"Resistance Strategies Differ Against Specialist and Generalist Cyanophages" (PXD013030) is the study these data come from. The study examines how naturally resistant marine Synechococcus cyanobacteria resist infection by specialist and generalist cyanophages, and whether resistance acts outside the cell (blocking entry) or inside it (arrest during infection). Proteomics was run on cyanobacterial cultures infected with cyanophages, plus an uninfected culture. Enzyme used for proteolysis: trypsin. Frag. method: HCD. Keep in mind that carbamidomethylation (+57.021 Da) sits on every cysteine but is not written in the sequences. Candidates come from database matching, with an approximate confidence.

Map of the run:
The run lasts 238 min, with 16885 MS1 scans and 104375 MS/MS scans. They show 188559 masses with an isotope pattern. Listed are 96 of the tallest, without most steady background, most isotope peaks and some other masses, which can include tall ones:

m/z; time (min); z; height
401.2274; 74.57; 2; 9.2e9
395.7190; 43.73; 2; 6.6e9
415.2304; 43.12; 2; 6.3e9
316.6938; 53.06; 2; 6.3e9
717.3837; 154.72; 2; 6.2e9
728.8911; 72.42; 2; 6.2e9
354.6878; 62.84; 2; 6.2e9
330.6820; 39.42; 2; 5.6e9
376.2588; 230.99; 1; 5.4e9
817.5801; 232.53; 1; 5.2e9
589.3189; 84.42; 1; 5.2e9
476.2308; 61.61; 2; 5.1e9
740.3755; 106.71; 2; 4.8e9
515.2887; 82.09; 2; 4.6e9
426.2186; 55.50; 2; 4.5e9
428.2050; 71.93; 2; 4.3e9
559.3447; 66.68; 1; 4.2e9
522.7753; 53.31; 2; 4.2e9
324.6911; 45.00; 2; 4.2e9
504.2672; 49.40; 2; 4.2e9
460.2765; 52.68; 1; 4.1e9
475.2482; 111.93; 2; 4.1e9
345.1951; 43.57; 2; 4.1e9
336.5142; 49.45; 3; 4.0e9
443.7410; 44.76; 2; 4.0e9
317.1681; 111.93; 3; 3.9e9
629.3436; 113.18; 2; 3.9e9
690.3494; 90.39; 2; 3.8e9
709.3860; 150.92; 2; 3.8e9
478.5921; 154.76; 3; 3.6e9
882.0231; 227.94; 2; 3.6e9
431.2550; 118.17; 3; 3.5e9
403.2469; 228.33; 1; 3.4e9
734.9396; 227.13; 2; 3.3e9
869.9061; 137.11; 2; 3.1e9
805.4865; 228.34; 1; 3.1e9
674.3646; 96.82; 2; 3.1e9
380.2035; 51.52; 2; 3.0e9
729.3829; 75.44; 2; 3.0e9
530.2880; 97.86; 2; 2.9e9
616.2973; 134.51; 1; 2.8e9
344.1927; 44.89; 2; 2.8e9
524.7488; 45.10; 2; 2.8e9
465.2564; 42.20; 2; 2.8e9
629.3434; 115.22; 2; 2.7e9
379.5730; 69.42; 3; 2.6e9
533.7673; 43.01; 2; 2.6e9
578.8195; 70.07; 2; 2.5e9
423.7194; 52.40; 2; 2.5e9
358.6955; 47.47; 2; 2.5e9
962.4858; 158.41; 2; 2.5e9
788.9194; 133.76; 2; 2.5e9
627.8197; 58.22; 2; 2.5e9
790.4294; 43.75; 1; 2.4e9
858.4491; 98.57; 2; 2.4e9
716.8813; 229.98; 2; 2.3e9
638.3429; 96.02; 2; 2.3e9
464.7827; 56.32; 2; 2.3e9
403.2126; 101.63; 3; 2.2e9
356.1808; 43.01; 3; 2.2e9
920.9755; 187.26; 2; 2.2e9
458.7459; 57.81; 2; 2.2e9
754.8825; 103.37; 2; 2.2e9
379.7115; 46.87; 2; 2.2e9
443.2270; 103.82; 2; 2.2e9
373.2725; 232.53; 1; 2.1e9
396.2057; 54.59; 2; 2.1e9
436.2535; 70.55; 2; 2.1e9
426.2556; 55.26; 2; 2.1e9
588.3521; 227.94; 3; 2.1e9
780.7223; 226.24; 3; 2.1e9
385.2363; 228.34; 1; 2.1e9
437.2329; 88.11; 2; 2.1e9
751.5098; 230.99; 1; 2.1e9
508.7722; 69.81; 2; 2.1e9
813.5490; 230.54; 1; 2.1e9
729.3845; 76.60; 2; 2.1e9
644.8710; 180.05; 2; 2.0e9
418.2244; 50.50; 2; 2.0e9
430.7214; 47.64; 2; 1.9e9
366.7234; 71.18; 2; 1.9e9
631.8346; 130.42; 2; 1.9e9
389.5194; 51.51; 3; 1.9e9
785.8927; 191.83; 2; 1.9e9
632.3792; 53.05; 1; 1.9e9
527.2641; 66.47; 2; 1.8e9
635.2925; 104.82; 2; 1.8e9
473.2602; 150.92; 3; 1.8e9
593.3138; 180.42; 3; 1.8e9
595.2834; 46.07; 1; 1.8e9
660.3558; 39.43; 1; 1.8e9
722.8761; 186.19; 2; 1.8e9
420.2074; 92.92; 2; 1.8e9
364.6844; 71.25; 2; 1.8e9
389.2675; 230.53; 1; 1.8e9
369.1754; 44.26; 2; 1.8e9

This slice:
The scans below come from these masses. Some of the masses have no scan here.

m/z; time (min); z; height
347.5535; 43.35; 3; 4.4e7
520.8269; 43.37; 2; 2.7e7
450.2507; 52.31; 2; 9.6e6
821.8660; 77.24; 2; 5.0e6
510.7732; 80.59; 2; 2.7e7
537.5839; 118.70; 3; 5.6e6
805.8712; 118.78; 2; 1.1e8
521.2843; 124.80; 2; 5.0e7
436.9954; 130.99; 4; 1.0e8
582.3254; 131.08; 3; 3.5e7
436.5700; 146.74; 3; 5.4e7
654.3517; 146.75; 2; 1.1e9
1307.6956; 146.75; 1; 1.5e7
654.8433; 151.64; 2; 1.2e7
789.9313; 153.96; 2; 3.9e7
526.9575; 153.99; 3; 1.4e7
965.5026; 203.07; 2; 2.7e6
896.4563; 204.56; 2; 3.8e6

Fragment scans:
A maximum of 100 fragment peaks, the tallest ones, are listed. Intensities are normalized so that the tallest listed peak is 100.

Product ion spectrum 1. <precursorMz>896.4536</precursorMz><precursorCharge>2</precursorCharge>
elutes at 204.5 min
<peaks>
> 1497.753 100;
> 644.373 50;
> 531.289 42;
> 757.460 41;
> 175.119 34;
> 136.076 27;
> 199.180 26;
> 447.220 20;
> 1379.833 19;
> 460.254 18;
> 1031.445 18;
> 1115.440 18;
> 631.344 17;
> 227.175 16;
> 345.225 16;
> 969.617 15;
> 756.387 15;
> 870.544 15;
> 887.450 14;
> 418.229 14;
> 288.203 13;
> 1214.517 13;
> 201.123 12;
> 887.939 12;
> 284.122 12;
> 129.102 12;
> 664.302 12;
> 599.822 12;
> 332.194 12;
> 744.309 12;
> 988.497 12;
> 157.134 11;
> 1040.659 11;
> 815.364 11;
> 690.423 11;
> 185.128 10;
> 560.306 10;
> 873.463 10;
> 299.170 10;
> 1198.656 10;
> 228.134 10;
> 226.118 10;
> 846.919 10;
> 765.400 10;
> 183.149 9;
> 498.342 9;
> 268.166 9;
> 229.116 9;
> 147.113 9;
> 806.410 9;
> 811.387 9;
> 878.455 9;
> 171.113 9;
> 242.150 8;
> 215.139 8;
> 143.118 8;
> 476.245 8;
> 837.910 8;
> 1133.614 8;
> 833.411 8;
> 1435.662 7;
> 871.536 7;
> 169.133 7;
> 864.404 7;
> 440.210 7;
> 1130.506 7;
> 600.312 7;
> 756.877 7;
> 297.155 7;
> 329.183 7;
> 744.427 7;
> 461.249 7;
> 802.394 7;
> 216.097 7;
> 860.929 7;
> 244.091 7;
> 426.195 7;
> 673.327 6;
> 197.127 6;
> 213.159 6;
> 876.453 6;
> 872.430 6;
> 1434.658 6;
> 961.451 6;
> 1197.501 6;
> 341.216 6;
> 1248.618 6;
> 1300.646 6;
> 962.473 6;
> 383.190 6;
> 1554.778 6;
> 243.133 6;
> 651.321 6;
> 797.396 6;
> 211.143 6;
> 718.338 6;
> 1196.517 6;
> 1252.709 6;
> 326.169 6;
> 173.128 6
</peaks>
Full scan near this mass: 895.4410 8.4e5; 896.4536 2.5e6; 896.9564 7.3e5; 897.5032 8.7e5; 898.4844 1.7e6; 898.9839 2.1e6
Fragment ions: -
Best match: unknown

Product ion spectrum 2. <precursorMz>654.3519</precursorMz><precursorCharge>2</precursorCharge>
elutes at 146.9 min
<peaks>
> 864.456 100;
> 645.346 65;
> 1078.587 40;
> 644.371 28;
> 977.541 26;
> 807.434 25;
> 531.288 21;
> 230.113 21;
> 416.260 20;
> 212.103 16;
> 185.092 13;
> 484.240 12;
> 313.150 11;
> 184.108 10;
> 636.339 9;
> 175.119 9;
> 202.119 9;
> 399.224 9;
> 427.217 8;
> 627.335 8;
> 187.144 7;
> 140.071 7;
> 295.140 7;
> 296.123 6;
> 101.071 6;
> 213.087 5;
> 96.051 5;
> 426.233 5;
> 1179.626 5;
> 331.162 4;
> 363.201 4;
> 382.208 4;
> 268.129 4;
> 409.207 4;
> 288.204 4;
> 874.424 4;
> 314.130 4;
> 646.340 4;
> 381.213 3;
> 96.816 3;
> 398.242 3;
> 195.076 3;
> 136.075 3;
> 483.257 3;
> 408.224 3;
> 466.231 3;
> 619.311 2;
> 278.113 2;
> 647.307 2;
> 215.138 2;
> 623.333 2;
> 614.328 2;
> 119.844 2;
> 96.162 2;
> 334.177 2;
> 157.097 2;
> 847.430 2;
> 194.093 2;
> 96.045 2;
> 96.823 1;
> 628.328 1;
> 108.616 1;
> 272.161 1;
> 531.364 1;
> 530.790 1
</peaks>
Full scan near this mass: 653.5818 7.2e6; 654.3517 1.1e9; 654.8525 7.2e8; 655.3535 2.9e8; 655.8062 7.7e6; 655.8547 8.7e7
Fragment ions: 175.119 y1 +R; 288.204 y2 +L; 416.260 y3 +Q; 531.288 y4 +D; 644.371 y5 +I; 807.434 y6 +Y; 864.456 y7 +G; 977.541 y8 +L; 1078.587 y9 +T; 1179.626 y10 +T; 230.113 b2 +QT; 331.162 b3 +T; 847.430 y7-17; 530.790 y9-18^2+; 212.103 b2-18; 213.087 b2-17; 313.150 b3-18; 426.233 b4-18; 427.217 b4-17; 483.257 b5-18; 484.240 b5-17; 647.307 b6-17; 874.424 b8-18; 101.071 a1; 202.119 a2; 645.346 parent-18^2+; 187.144 internal TL-28; 215.138 internal TL; 272.161 internal TLG; 334.177 internal LGY; 136.075 immonium Y
Best match: QTTLGYIDQLR
ID confidence: firm, 99%

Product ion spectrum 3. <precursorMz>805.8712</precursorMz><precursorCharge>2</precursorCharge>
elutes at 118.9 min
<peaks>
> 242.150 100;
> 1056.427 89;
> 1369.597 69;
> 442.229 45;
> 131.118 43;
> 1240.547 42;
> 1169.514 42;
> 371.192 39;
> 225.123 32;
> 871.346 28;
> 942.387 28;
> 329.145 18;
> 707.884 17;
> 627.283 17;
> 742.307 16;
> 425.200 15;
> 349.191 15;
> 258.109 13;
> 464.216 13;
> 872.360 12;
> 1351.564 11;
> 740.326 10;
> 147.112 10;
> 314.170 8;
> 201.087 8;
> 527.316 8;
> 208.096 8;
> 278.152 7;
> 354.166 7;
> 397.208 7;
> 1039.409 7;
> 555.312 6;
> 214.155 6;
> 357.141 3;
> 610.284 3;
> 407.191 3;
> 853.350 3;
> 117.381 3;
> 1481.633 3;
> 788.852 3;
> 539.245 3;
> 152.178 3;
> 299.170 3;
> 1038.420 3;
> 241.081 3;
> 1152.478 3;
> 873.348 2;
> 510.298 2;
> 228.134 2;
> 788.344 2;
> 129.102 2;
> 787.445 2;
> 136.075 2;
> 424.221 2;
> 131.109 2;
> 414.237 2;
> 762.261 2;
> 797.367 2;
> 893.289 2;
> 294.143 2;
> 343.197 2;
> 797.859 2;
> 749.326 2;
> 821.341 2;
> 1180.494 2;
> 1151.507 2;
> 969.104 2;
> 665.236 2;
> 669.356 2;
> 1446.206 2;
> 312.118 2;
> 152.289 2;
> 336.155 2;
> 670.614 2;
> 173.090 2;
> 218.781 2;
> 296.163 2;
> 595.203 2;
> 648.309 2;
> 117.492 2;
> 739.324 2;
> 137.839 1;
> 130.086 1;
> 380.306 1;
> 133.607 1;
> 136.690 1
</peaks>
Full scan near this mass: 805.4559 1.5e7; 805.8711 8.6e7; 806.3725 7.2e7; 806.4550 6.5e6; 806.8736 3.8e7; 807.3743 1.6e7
Fragment ions: 147.112 y1 +K; 278.152 y2 +M; 349.191 y3 +A; 464.216 y4 +D; 627.283 y5 +Y; 742.307 y6 +D; 871.346 y7 +E; 942.387 y8 +A; 1056.427 y9 +N; 1169.514 y10 +I; 1240.547 y11 +A; 1369.597 y12 +E; 749.326 y13^2+ +Q; 242.150 b2 +LQ; 371.192 b3 +E; 442.229 b4 +A; 555.312 b5 +I; 669.356 b6 +N; 129.102 y1-18; 130.086 y1-17; 1038.420 y9-18; 1039.409 y9-17; 1151.507 y10-18; 1152.478 y10-17; 740.326 y13-18^2+; 225.123 b2-17; 354.166 b3-17; 424.221 b4-18; 425.200 b4-17; 214.155 a2; 343.197 a3; 414.237 a4; 527.316 a5; 173.090 internal EA-28; 201.087 internal EA; 228.134 internal IN; 258.109 internal QE; 296.163 internal EAI-18; 299.170 internal AIN; 314.170 internal EAI; 329.145 internal QEA; 136.075 immonium Y
Best match: LQEAINAEDYDAMK
ID confidence: firm, 99%

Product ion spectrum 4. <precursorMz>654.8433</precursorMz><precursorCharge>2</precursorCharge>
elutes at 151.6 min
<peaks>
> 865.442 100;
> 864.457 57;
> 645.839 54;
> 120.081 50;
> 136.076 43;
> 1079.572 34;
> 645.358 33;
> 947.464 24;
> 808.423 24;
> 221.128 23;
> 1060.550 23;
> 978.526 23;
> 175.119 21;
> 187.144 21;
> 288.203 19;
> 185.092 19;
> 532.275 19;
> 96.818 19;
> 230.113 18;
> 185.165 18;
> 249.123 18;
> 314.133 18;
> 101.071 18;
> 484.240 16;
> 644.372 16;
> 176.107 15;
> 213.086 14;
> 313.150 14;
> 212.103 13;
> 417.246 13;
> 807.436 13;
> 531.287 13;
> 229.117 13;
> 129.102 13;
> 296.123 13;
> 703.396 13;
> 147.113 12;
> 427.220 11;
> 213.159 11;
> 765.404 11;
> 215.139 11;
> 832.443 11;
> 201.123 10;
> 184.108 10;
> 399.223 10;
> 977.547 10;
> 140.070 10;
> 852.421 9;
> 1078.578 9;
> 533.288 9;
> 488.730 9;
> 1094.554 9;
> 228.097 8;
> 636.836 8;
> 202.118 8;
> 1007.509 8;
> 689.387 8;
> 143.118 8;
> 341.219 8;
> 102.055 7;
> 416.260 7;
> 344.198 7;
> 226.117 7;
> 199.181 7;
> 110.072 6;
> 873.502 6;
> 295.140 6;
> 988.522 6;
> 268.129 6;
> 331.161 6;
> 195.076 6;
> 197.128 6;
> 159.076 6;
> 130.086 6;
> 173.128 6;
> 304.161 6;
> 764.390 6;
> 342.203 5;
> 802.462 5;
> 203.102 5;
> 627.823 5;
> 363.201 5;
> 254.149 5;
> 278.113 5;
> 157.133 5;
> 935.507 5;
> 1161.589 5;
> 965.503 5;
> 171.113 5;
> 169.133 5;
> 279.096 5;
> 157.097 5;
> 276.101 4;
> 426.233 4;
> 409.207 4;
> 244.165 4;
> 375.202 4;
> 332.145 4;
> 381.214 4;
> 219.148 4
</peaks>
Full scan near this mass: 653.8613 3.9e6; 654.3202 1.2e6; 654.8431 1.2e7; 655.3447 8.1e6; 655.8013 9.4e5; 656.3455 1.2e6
Compared with scan 2, the neutral mass is about 0.98 Da heavier. Shared peaks include that scan's b2, b3, y1 and y2. Moved by the same mass: that scan's y3 to 417.246, y4 to 532.275, y5 to 645.358, y6 to 808.423, y7 to 865.442.
Fragment ions: 175.119 y1 +R; 288.203 y2 +L; 417.246 y3 +Q[Deamidated]; 532.275 y4 +D; 645.358 y5 +I; 808.423 y6 +Y; 865.442 y7 +G; 978.526 y8 +L; 1079.572 y9 +T; 230.113 b2 +QT; 331.161 b3 +T; 531.287 y9-18^2+; 212.103 b2-18; 213.086 b2-17; 313.150 b3-18; 314.133 b3-17; 426.233 b4-18; 427.220 b4-17; 484.240 b5-17; 101.071 a1; 202.118 a2; 645.839 parent-18^2+; 143.118 internal LG-28; 171.113 internal LG; 185.092 internal TT-18; 187.144 internal TL-28; 197.128 internal TL-18; 201.123 internal ID-28; 203.102 internal TT; 215.139 internal TL; 229.117 internal ID; 136.076 immonium Y
Best match: QTTLGYIDQ[Deamidated]LR
ID confidence: firm, 98%

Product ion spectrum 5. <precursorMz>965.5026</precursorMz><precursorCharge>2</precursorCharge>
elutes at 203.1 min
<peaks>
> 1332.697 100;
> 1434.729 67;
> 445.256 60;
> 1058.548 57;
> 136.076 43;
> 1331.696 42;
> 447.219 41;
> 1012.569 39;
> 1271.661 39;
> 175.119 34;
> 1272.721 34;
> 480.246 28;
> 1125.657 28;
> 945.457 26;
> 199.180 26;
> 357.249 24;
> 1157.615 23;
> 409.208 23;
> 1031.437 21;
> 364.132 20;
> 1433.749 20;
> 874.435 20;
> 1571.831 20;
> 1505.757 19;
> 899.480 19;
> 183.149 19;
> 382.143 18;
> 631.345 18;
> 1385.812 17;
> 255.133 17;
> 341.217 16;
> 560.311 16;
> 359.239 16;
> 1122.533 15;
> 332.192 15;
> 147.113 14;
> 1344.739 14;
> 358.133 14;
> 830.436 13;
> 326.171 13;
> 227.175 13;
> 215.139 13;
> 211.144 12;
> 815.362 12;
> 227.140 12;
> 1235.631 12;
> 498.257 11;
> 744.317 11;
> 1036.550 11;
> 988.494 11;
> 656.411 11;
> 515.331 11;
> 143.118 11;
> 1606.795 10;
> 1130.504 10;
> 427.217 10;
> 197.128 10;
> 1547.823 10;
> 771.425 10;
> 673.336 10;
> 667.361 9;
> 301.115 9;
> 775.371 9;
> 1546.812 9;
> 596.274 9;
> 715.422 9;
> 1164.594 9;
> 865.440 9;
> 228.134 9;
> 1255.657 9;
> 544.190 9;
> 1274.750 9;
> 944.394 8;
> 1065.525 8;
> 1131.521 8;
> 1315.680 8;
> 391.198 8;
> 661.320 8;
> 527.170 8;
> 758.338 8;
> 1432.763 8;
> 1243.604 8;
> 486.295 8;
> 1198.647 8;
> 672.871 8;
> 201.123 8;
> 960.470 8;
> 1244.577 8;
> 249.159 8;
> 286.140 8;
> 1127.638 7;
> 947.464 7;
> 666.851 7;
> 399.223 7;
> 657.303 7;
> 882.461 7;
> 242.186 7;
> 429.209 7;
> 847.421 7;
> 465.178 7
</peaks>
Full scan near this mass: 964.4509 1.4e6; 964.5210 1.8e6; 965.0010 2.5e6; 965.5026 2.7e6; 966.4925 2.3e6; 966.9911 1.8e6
Fragment ions: 147.113 y1 +K; 357.249 y3 +PL; 486.295 y4 +E; 656.411 y6 +GI; 771.425 y7 +D; 899.480 y8 +Q; 1012.569 y9 +L; 1125.657 y10 +I; 1272.721 y11 +F; 1385.812 y12 +L; 358.133 b3 +NDQ; 544.190 b5 +GE; 242.186 y2-18; 882.461 y8-17; 527.170 b5-17
Best match: NDQGELFILQDGIEPLK selected as M+1
ID confidence: good, 90%

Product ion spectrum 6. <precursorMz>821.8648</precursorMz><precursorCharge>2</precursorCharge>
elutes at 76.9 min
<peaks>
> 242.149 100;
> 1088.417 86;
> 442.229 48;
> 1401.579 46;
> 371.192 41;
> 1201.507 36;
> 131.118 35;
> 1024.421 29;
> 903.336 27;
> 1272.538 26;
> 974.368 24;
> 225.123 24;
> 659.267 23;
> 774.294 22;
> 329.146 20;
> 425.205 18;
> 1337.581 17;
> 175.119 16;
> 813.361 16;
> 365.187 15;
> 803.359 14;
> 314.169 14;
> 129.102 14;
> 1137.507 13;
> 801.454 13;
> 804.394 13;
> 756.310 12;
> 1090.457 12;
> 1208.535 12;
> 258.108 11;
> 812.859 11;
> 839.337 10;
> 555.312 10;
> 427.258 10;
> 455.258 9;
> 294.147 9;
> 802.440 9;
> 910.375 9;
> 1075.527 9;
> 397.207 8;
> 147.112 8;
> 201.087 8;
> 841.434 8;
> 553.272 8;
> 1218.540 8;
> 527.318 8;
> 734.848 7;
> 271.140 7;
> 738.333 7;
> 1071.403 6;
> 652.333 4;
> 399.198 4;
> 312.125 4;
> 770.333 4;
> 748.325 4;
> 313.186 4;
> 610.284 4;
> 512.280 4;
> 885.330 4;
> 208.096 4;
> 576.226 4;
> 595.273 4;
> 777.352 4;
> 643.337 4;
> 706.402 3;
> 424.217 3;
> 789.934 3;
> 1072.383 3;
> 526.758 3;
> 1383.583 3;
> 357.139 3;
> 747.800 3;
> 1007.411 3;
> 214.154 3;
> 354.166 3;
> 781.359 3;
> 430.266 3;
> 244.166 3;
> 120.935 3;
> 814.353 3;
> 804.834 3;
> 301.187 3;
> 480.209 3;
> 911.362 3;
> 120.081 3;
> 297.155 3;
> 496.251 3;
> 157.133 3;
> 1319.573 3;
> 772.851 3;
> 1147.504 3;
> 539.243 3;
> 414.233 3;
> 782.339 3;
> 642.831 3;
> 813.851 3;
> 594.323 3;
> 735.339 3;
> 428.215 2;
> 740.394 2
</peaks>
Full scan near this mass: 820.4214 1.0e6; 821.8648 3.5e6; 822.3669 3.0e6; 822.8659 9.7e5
Compared with scan 3, this peptide measures about 31.99 Da heavier. Recurring here: scan 3's b2, b3, b4, b5 and y1. Shifted by that mass: scan 3's y5 to 659.267, y6 to 774.294, y7 to 903.336, y8 to 974.368, y9 to 1088.417.
Fragment ions: 147.112 y1 +K; 659.267 y5; 774.294 y6 +D; 903.336 y7 +E; 974.368 y8 +A; 1088.417 y9 +N; 1201.507 y10 +I; 1272.538 y11 +A; 1401.579 y12 +E; 242.149 b2 +LQ; 371.192 b3 +E; 442.229 b4 +A; 555.312 b5 +I; 740.394 b7 +NA; 129.102 y1-18; 885.330 y7-18; 1071.403 y9-17; 1383.583 y12-18; 756.310 y13-18^2+; 225.123 b2-17; 354.166 b3-17; 424.217 b4-18; 425.205 b4-17; 652.333 b6-17; 214.154 a2; 414.233 a4; 527.318 a5; 812.859 parent-18^2+; 813.361 parent-17^2+; 201.087 internal EA; 258.108 internal QE; 314.169 internal EAI; 329.146 internal QEA; 428.215 internal EAIN
Best match: LQEAINAEDYDAM[Dioxidation]K
ID confidence: good, 90%

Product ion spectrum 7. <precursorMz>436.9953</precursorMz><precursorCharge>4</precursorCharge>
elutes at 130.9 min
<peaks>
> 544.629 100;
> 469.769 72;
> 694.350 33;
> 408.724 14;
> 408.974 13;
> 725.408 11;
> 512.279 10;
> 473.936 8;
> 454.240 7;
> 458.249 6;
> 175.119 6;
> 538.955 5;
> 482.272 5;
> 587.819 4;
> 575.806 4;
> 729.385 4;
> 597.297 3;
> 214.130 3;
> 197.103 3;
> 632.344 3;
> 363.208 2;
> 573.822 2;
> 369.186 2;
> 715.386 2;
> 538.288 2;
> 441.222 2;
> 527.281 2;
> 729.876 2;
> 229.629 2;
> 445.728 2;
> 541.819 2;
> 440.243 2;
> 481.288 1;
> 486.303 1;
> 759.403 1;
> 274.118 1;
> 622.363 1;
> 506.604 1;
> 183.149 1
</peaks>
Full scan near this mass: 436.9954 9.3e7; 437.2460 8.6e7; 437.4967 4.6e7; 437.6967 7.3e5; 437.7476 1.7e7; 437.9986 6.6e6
Fragment ions: 175.119 y1 +R; 458.249 y3 +PW; 229.629 y3^2+; 725.408 y6 +PAV; 363.208 y6^2+; 469.769 y8^2+ +GR; 527.281 y9^2+ +D; 575.806 y10^2+ +P; 632.344 y11^2+ +L; 473.936 y12^3+ +R; 512.279 y13^3+ +D; 544.629 y14^3+ +P; 408.724 y14^4+; 482.272 b4; 440.243 y3-18; 441.222 y3-17; 759.403 y13-17^2+; 183.149 a2; 214.130 internal GR; 369.186 internal PDR; 694.350 internal PDRLPD; 408.974 y14^4+ isotope
Best match: IPDRLPDGRPAVPWR
ID confidence: firm, 99%

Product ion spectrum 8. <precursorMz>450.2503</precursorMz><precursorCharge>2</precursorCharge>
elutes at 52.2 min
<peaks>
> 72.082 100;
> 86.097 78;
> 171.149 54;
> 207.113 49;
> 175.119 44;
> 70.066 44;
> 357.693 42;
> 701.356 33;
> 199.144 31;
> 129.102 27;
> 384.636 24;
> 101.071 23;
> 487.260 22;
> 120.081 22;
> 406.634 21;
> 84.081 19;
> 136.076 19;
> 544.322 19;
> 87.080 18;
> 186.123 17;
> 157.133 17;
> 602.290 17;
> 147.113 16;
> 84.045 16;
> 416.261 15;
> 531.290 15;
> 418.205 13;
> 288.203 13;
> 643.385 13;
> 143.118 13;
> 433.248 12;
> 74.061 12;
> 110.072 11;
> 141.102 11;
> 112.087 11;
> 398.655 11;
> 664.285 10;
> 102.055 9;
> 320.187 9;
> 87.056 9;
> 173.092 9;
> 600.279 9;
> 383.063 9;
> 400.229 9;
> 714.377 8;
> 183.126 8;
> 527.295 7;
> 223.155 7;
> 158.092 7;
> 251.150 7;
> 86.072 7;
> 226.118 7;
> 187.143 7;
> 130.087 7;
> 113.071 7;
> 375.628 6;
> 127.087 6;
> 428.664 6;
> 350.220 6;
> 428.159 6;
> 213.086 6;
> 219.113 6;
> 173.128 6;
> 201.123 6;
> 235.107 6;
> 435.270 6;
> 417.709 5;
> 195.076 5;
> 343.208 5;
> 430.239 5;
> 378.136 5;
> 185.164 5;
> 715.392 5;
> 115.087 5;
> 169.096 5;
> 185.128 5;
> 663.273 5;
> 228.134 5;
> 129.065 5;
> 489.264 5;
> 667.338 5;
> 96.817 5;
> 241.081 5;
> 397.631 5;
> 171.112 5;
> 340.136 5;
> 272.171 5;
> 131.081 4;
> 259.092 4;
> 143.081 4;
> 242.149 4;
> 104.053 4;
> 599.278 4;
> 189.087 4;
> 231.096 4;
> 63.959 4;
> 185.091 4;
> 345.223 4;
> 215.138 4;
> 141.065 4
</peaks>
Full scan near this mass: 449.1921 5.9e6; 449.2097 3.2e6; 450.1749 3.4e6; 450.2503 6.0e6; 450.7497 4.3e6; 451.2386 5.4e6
Fragment ions: 175.119 y1 +R; 400.229 y4 +PAG; 487.260 y5 +S; 602.290 y6 +D; 701.356 y7 +V; 199.144 b2 +VV; 158.092 y1-17; 171.149 a2; 226.118 internal PAG; 70.066 immonium P; 72.082 immonium V; 112.087 immonium R-17
Best match: VVVDSPAGR
ID confidence: firm, 98%

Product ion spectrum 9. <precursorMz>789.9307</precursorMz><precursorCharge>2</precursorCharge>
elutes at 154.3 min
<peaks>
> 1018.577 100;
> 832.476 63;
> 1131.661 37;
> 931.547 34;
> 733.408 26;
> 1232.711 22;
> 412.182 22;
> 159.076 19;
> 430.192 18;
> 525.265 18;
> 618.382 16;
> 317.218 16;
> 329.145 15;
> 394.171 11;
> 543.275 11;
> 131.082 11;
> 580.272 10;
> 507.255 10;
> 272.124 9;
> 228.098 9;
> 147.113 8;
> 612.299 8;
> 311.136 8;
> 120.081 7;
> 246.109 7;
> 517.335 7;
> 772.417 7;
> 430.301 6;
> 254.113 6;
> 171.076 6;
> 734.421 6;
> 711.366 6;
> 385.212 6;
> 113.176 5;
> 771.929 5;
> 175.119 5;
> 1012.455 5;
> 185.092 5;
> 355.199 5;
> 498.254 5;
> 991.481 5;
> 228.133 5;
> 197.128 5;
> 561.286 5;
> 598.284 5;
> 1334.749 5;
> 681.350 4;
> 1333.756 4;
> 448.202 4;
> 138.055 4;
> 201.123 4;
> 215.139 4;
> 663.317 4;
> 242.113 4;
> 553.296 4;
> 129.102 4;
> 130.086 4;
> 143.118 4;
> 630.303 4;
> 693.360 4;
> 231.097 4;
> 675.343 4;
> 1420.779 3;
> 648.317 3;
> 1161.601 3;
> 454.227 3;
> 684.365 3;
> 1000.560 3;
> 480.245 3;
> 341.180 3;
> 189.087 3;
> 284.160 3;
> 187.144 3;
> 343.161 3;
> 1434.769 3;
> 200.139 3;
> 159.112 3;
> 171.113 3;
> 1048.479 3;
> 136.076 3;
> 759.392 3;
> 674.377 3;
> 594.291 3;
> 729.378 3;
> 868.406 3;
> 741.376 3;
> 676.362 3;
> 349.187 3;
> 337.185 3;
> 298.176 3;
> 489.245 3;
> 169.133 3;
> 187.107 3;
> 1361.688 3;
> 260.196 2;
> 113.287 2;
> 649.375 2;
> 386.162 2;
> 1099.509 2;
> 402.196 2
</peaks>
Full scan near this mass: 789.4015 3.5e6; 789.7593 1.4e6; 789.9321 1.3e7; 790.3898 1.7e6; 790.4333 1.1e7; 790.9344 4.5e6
Fragment ions: 147.113 y1 +K; 260.196 y2 +I; 317.218 y3 +G; 430.301 y4 +I; 517.335 y5 +S; 618.382 y6 +T; 733.408 y7 +D; 832.476 y8 +V; 931.547 y9 +V; 1018.577 y10 +S; 1131.661 y11 +L; 1232.711 y12 +T; 1333.756 y13 +T; 1420.779 y14 +S; 159.076 b2 +SA; 246.109 b3 +S; 448.202 b5 +TT; 561.286 b6 +L; 648.317 b7 +S; 129.102 y1-18; 130.086 y1-17; 1000.560 y10-18; 228.098 b3-18; 329.145 b4-18; 430.192 b5-18; 543.275 b6-18; 630.303 b7-18; 729.378 b8-18; 131.082 a2; 143.118 internal IG-28; 159.112 internal SV-28; 171.076 internal ST-18; 171.113 internal IG; 187.107 internal SV; 187.144 internal TL-28; 189.087 internal ST; 197.128 internal TL-18; 201.123 internal LS; 215.139 internal TL; 1334.749 y13 isotope
Best match: SASTTLSVVDTSIGIK
ID confidence: firm, 99%

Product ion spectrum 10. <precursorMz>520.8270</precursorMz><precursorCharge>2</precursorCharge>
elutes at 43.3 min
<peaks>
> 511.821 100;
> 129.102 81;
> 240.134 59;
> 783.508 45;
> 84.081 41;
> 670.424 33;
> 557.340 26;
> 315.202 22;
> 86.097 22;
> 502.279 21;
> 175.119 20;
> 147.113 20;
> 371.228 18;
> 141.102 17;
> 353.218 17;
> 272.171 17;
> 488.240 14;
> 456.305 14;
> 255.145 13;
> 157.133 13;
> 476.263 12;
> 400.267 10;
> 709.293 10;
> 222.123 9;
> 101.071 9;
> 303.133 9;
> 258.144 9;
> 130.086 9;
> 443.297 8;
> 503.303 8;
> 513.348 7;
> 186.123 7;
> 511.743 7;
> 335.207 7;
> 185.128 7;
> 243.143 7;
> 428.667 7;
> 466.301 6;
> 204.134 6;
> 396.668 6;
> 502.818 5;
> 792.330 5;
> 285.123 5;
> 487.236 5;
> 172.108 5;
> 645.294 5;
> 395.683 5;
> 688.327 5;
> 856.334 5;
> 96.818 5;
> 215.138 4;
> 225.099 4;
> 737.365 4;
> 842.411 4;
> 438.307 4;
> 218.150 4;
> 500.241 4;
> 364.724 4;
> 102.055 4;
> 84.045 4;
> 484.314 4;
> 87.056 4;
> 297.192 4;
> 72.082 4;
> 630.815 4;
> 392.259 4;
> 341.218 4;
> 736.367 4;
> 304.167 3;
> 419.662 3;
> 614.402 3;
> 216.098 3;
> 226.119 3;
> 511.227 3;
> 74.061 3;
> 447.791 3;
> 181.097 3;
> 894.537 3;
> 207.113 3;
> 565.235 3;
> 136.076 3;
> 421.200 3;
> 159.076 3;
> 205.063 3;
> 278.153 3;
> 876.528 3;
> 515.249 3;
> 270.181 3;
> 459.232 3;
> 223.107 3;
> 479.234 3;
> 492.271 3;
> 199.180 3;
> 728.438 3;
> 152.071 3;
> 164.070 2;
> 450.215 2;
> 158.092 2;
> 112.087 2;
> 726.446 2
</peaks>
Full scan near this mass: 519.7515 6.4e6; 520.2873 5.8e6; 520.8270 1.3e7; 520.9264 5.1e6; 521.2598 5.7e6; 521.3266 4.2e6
Fragment ions: 147.113 y1 +K; 218.150 y2 +A; 315.202 y3 +P; 443.297 y4 +K; 557.340 y5 +N; 670.424 y6 +I; 783.508 y7 +L; 392.259 y7^2+; 456.305 y8^2+ +K; 258.144 b2 +EK; 371.228 b3 +L; 484.314 b4 +I; 726.446 b6 +NK; 894.537 b8 +PA; 129.102 y1-18; 130.086 y1-17; 297.192 y3-18; 447.791 y8-17^2+; 240.134 b2-18; 353.218 b3-18; 466.301 b4-18; 876.528 b8-18; 102.055 a1; 511.821 parent-18^2+; 243.143 internal NK; 341.218 internal LIN; 84.045 immonium E-18; 84.081 immonium K-17; 86.097 immonium L/I; 87.056 immonium N
Best match: EKLINKPAK
ID confidence: firm, 99%

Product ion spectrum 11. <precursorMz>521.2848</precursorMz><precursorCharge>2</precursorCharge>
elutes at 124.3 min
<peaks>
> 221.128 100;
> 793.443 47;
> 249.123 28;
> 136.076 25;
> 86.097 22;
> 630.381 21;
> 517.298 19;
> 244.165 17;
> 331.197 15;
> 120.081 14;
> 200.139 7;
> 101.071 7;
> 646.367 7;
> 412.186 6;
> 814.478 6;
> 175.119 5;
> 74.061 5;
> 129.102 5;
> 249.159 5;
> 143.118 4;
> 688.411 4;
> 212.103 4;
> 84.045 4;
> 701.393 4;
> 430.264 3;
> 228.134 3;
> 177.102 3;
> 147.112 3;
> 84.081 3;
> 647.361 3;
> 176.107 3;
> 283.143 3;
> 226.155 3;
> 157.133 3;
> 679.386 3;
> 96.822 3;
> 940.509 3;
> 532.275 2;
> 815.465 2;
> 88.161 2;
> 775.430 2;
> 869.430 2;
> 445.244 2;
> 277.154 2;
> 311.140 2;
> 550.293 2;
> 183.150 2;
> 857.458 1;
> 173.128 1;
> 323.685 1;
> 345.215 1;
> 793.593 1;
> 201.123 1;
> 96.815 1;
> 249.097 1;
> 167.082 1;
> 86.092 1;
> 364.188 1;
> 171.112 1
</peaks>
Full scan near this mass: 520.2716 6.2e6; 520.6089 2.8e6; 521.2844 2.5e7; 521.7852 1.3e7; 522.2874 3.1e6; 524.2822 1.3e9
Fragment ions: 147.112 y1 +K; 244.165 y2 +P; 331.197 y3 +S; 430.264 y4 +V; 517.298 y5 +S; 630.381 y6 +L; 793.443 y7 +Y; 940.509 y8 +F; 249.123 b2 +TF; 412.186 b3 +Y; 129.102 y1-18; 226.155 y2-18; 775.430 y7-18; 74.061 a1; 221.128 a2; 173.128 internal LS-28; 201.123 internal LS; 249.159 internal YL-28; 277.154 internal YL; 283.143 internal FY-28; 311.140 internal FY; 364.188 internal YLS; 84.081 immonium K-17; 86.097 immonium L/I; 120.081 immonium F; 136.076 immonium Y
Best match: TFYLSVSPK
ID confidence: firm, 99%

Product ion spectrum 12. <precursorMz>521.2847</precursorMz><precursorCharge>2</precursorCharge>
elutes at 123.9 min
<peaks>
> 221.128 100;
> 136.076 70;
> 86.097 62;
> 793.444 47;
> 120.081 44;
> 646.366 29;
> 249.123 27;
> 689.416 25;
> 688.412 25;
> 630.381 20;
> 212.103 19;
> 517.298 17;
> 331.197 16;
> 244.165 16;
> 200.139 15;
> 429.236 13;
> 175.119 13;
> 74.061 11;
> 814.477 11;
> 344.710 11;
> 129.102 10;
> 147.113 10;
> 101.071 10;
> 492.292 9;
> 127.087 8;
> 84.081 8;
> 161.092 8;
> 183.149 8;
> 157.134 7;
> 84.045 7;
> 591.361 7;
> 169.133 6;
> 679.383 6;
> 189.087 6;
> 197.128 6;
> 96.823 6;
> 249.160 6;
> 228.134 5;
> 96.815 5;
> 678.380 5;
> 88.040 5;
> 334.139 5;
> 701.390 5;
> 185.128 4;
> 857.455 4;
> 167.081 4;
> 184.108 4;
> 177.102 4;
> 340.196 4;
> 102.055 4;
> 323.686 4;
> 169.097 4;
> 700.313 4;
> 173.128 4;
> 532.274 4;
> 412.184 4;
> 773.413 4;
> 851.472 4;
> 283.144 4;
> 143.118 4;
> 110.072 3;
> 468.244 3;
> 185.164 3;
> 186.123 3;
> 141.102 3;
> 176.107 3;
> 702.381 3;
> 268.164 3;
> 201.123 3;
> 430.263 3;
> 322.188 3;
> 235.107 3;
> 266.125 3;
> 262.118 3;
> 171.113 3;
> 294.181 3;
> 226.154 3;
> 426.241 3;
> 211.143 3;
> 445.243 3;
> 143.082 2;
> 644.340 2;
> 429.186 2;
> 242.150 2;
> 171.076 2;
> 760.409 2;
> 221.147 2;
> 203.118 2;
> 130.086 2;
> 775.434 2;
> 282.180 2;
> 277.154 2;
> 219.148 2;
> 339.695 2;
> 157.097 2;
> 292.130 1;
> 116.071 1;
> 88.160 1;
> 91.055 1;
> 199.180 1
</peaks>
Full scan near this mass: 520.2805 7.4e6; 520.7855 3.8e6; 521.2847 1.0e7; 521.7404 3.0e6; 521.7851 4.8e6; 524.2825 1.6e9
The same precursor as scan 11 and at about the same time. Shared peaks include scan 11's b3, y1, y2, y3, y4, y5, y6 and y7.
Fragment ions: 147.113 y1 +K; 244.165 y2 +P; 331.197 y3 +S; 430.263 y4 +V; 517.298 y5 +S; 630.381 y6 +L; 793.444 y7 +Y; 249.123 b2 +TF; 412.184 b3 +Y; 129.102 y1-18; 130.086 y1-17; 226.154 y2-18; 775.434 y7-18; 74.061 a1; 221.128 a2; 173.128 internal LS-28; 201.123 internal LS; 249.160 internal YL-28; 277.154 internal YL; 84.081 immonium K-17; 86.097 immonium L/I; 120.081 immonium F; 136.076 immonium Y
Best match: TFYLSVSPK
ID confidence: firm, 99%

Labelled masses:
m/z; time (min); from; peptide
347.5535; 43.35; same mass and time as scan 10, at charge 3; EKLINKPAK
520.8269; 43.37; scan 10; EKLINKPAK
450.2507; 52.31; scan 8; VVVDSPAGR
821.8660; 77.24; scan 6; LQEAINAEDYDAM[Dioxidation]K
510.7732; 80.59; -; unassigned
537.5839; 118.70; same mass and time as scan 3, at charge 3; LQEAINAEDYDAMK
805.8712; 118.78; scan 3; LQEAINAEDYDAMK
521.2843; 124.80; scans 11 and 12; TFYLSVSPK
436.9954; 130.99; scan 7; IPDRLPDGRPAVPWR
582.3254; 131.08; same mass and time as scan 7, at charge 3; IPDRLPDGRPAVPWR
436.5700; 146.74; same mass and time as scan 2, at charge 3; QTTLGYIDQLR
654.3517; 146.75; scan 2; QTTLGYIDQLR
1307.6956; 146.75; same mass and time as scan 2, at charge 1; QTTLGYIDQLR
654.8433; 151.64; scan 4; QTTLGYIDQ[Deamidated]LR
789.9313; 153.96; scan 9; SASTTLSVVDTSIGIK
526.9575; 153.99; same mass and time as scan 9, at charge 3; SASTTLSVVDTSIGIK
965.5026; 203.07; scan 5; NDQGELFILQDGIEPLK selected as M+1
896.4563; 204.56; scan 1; unassigned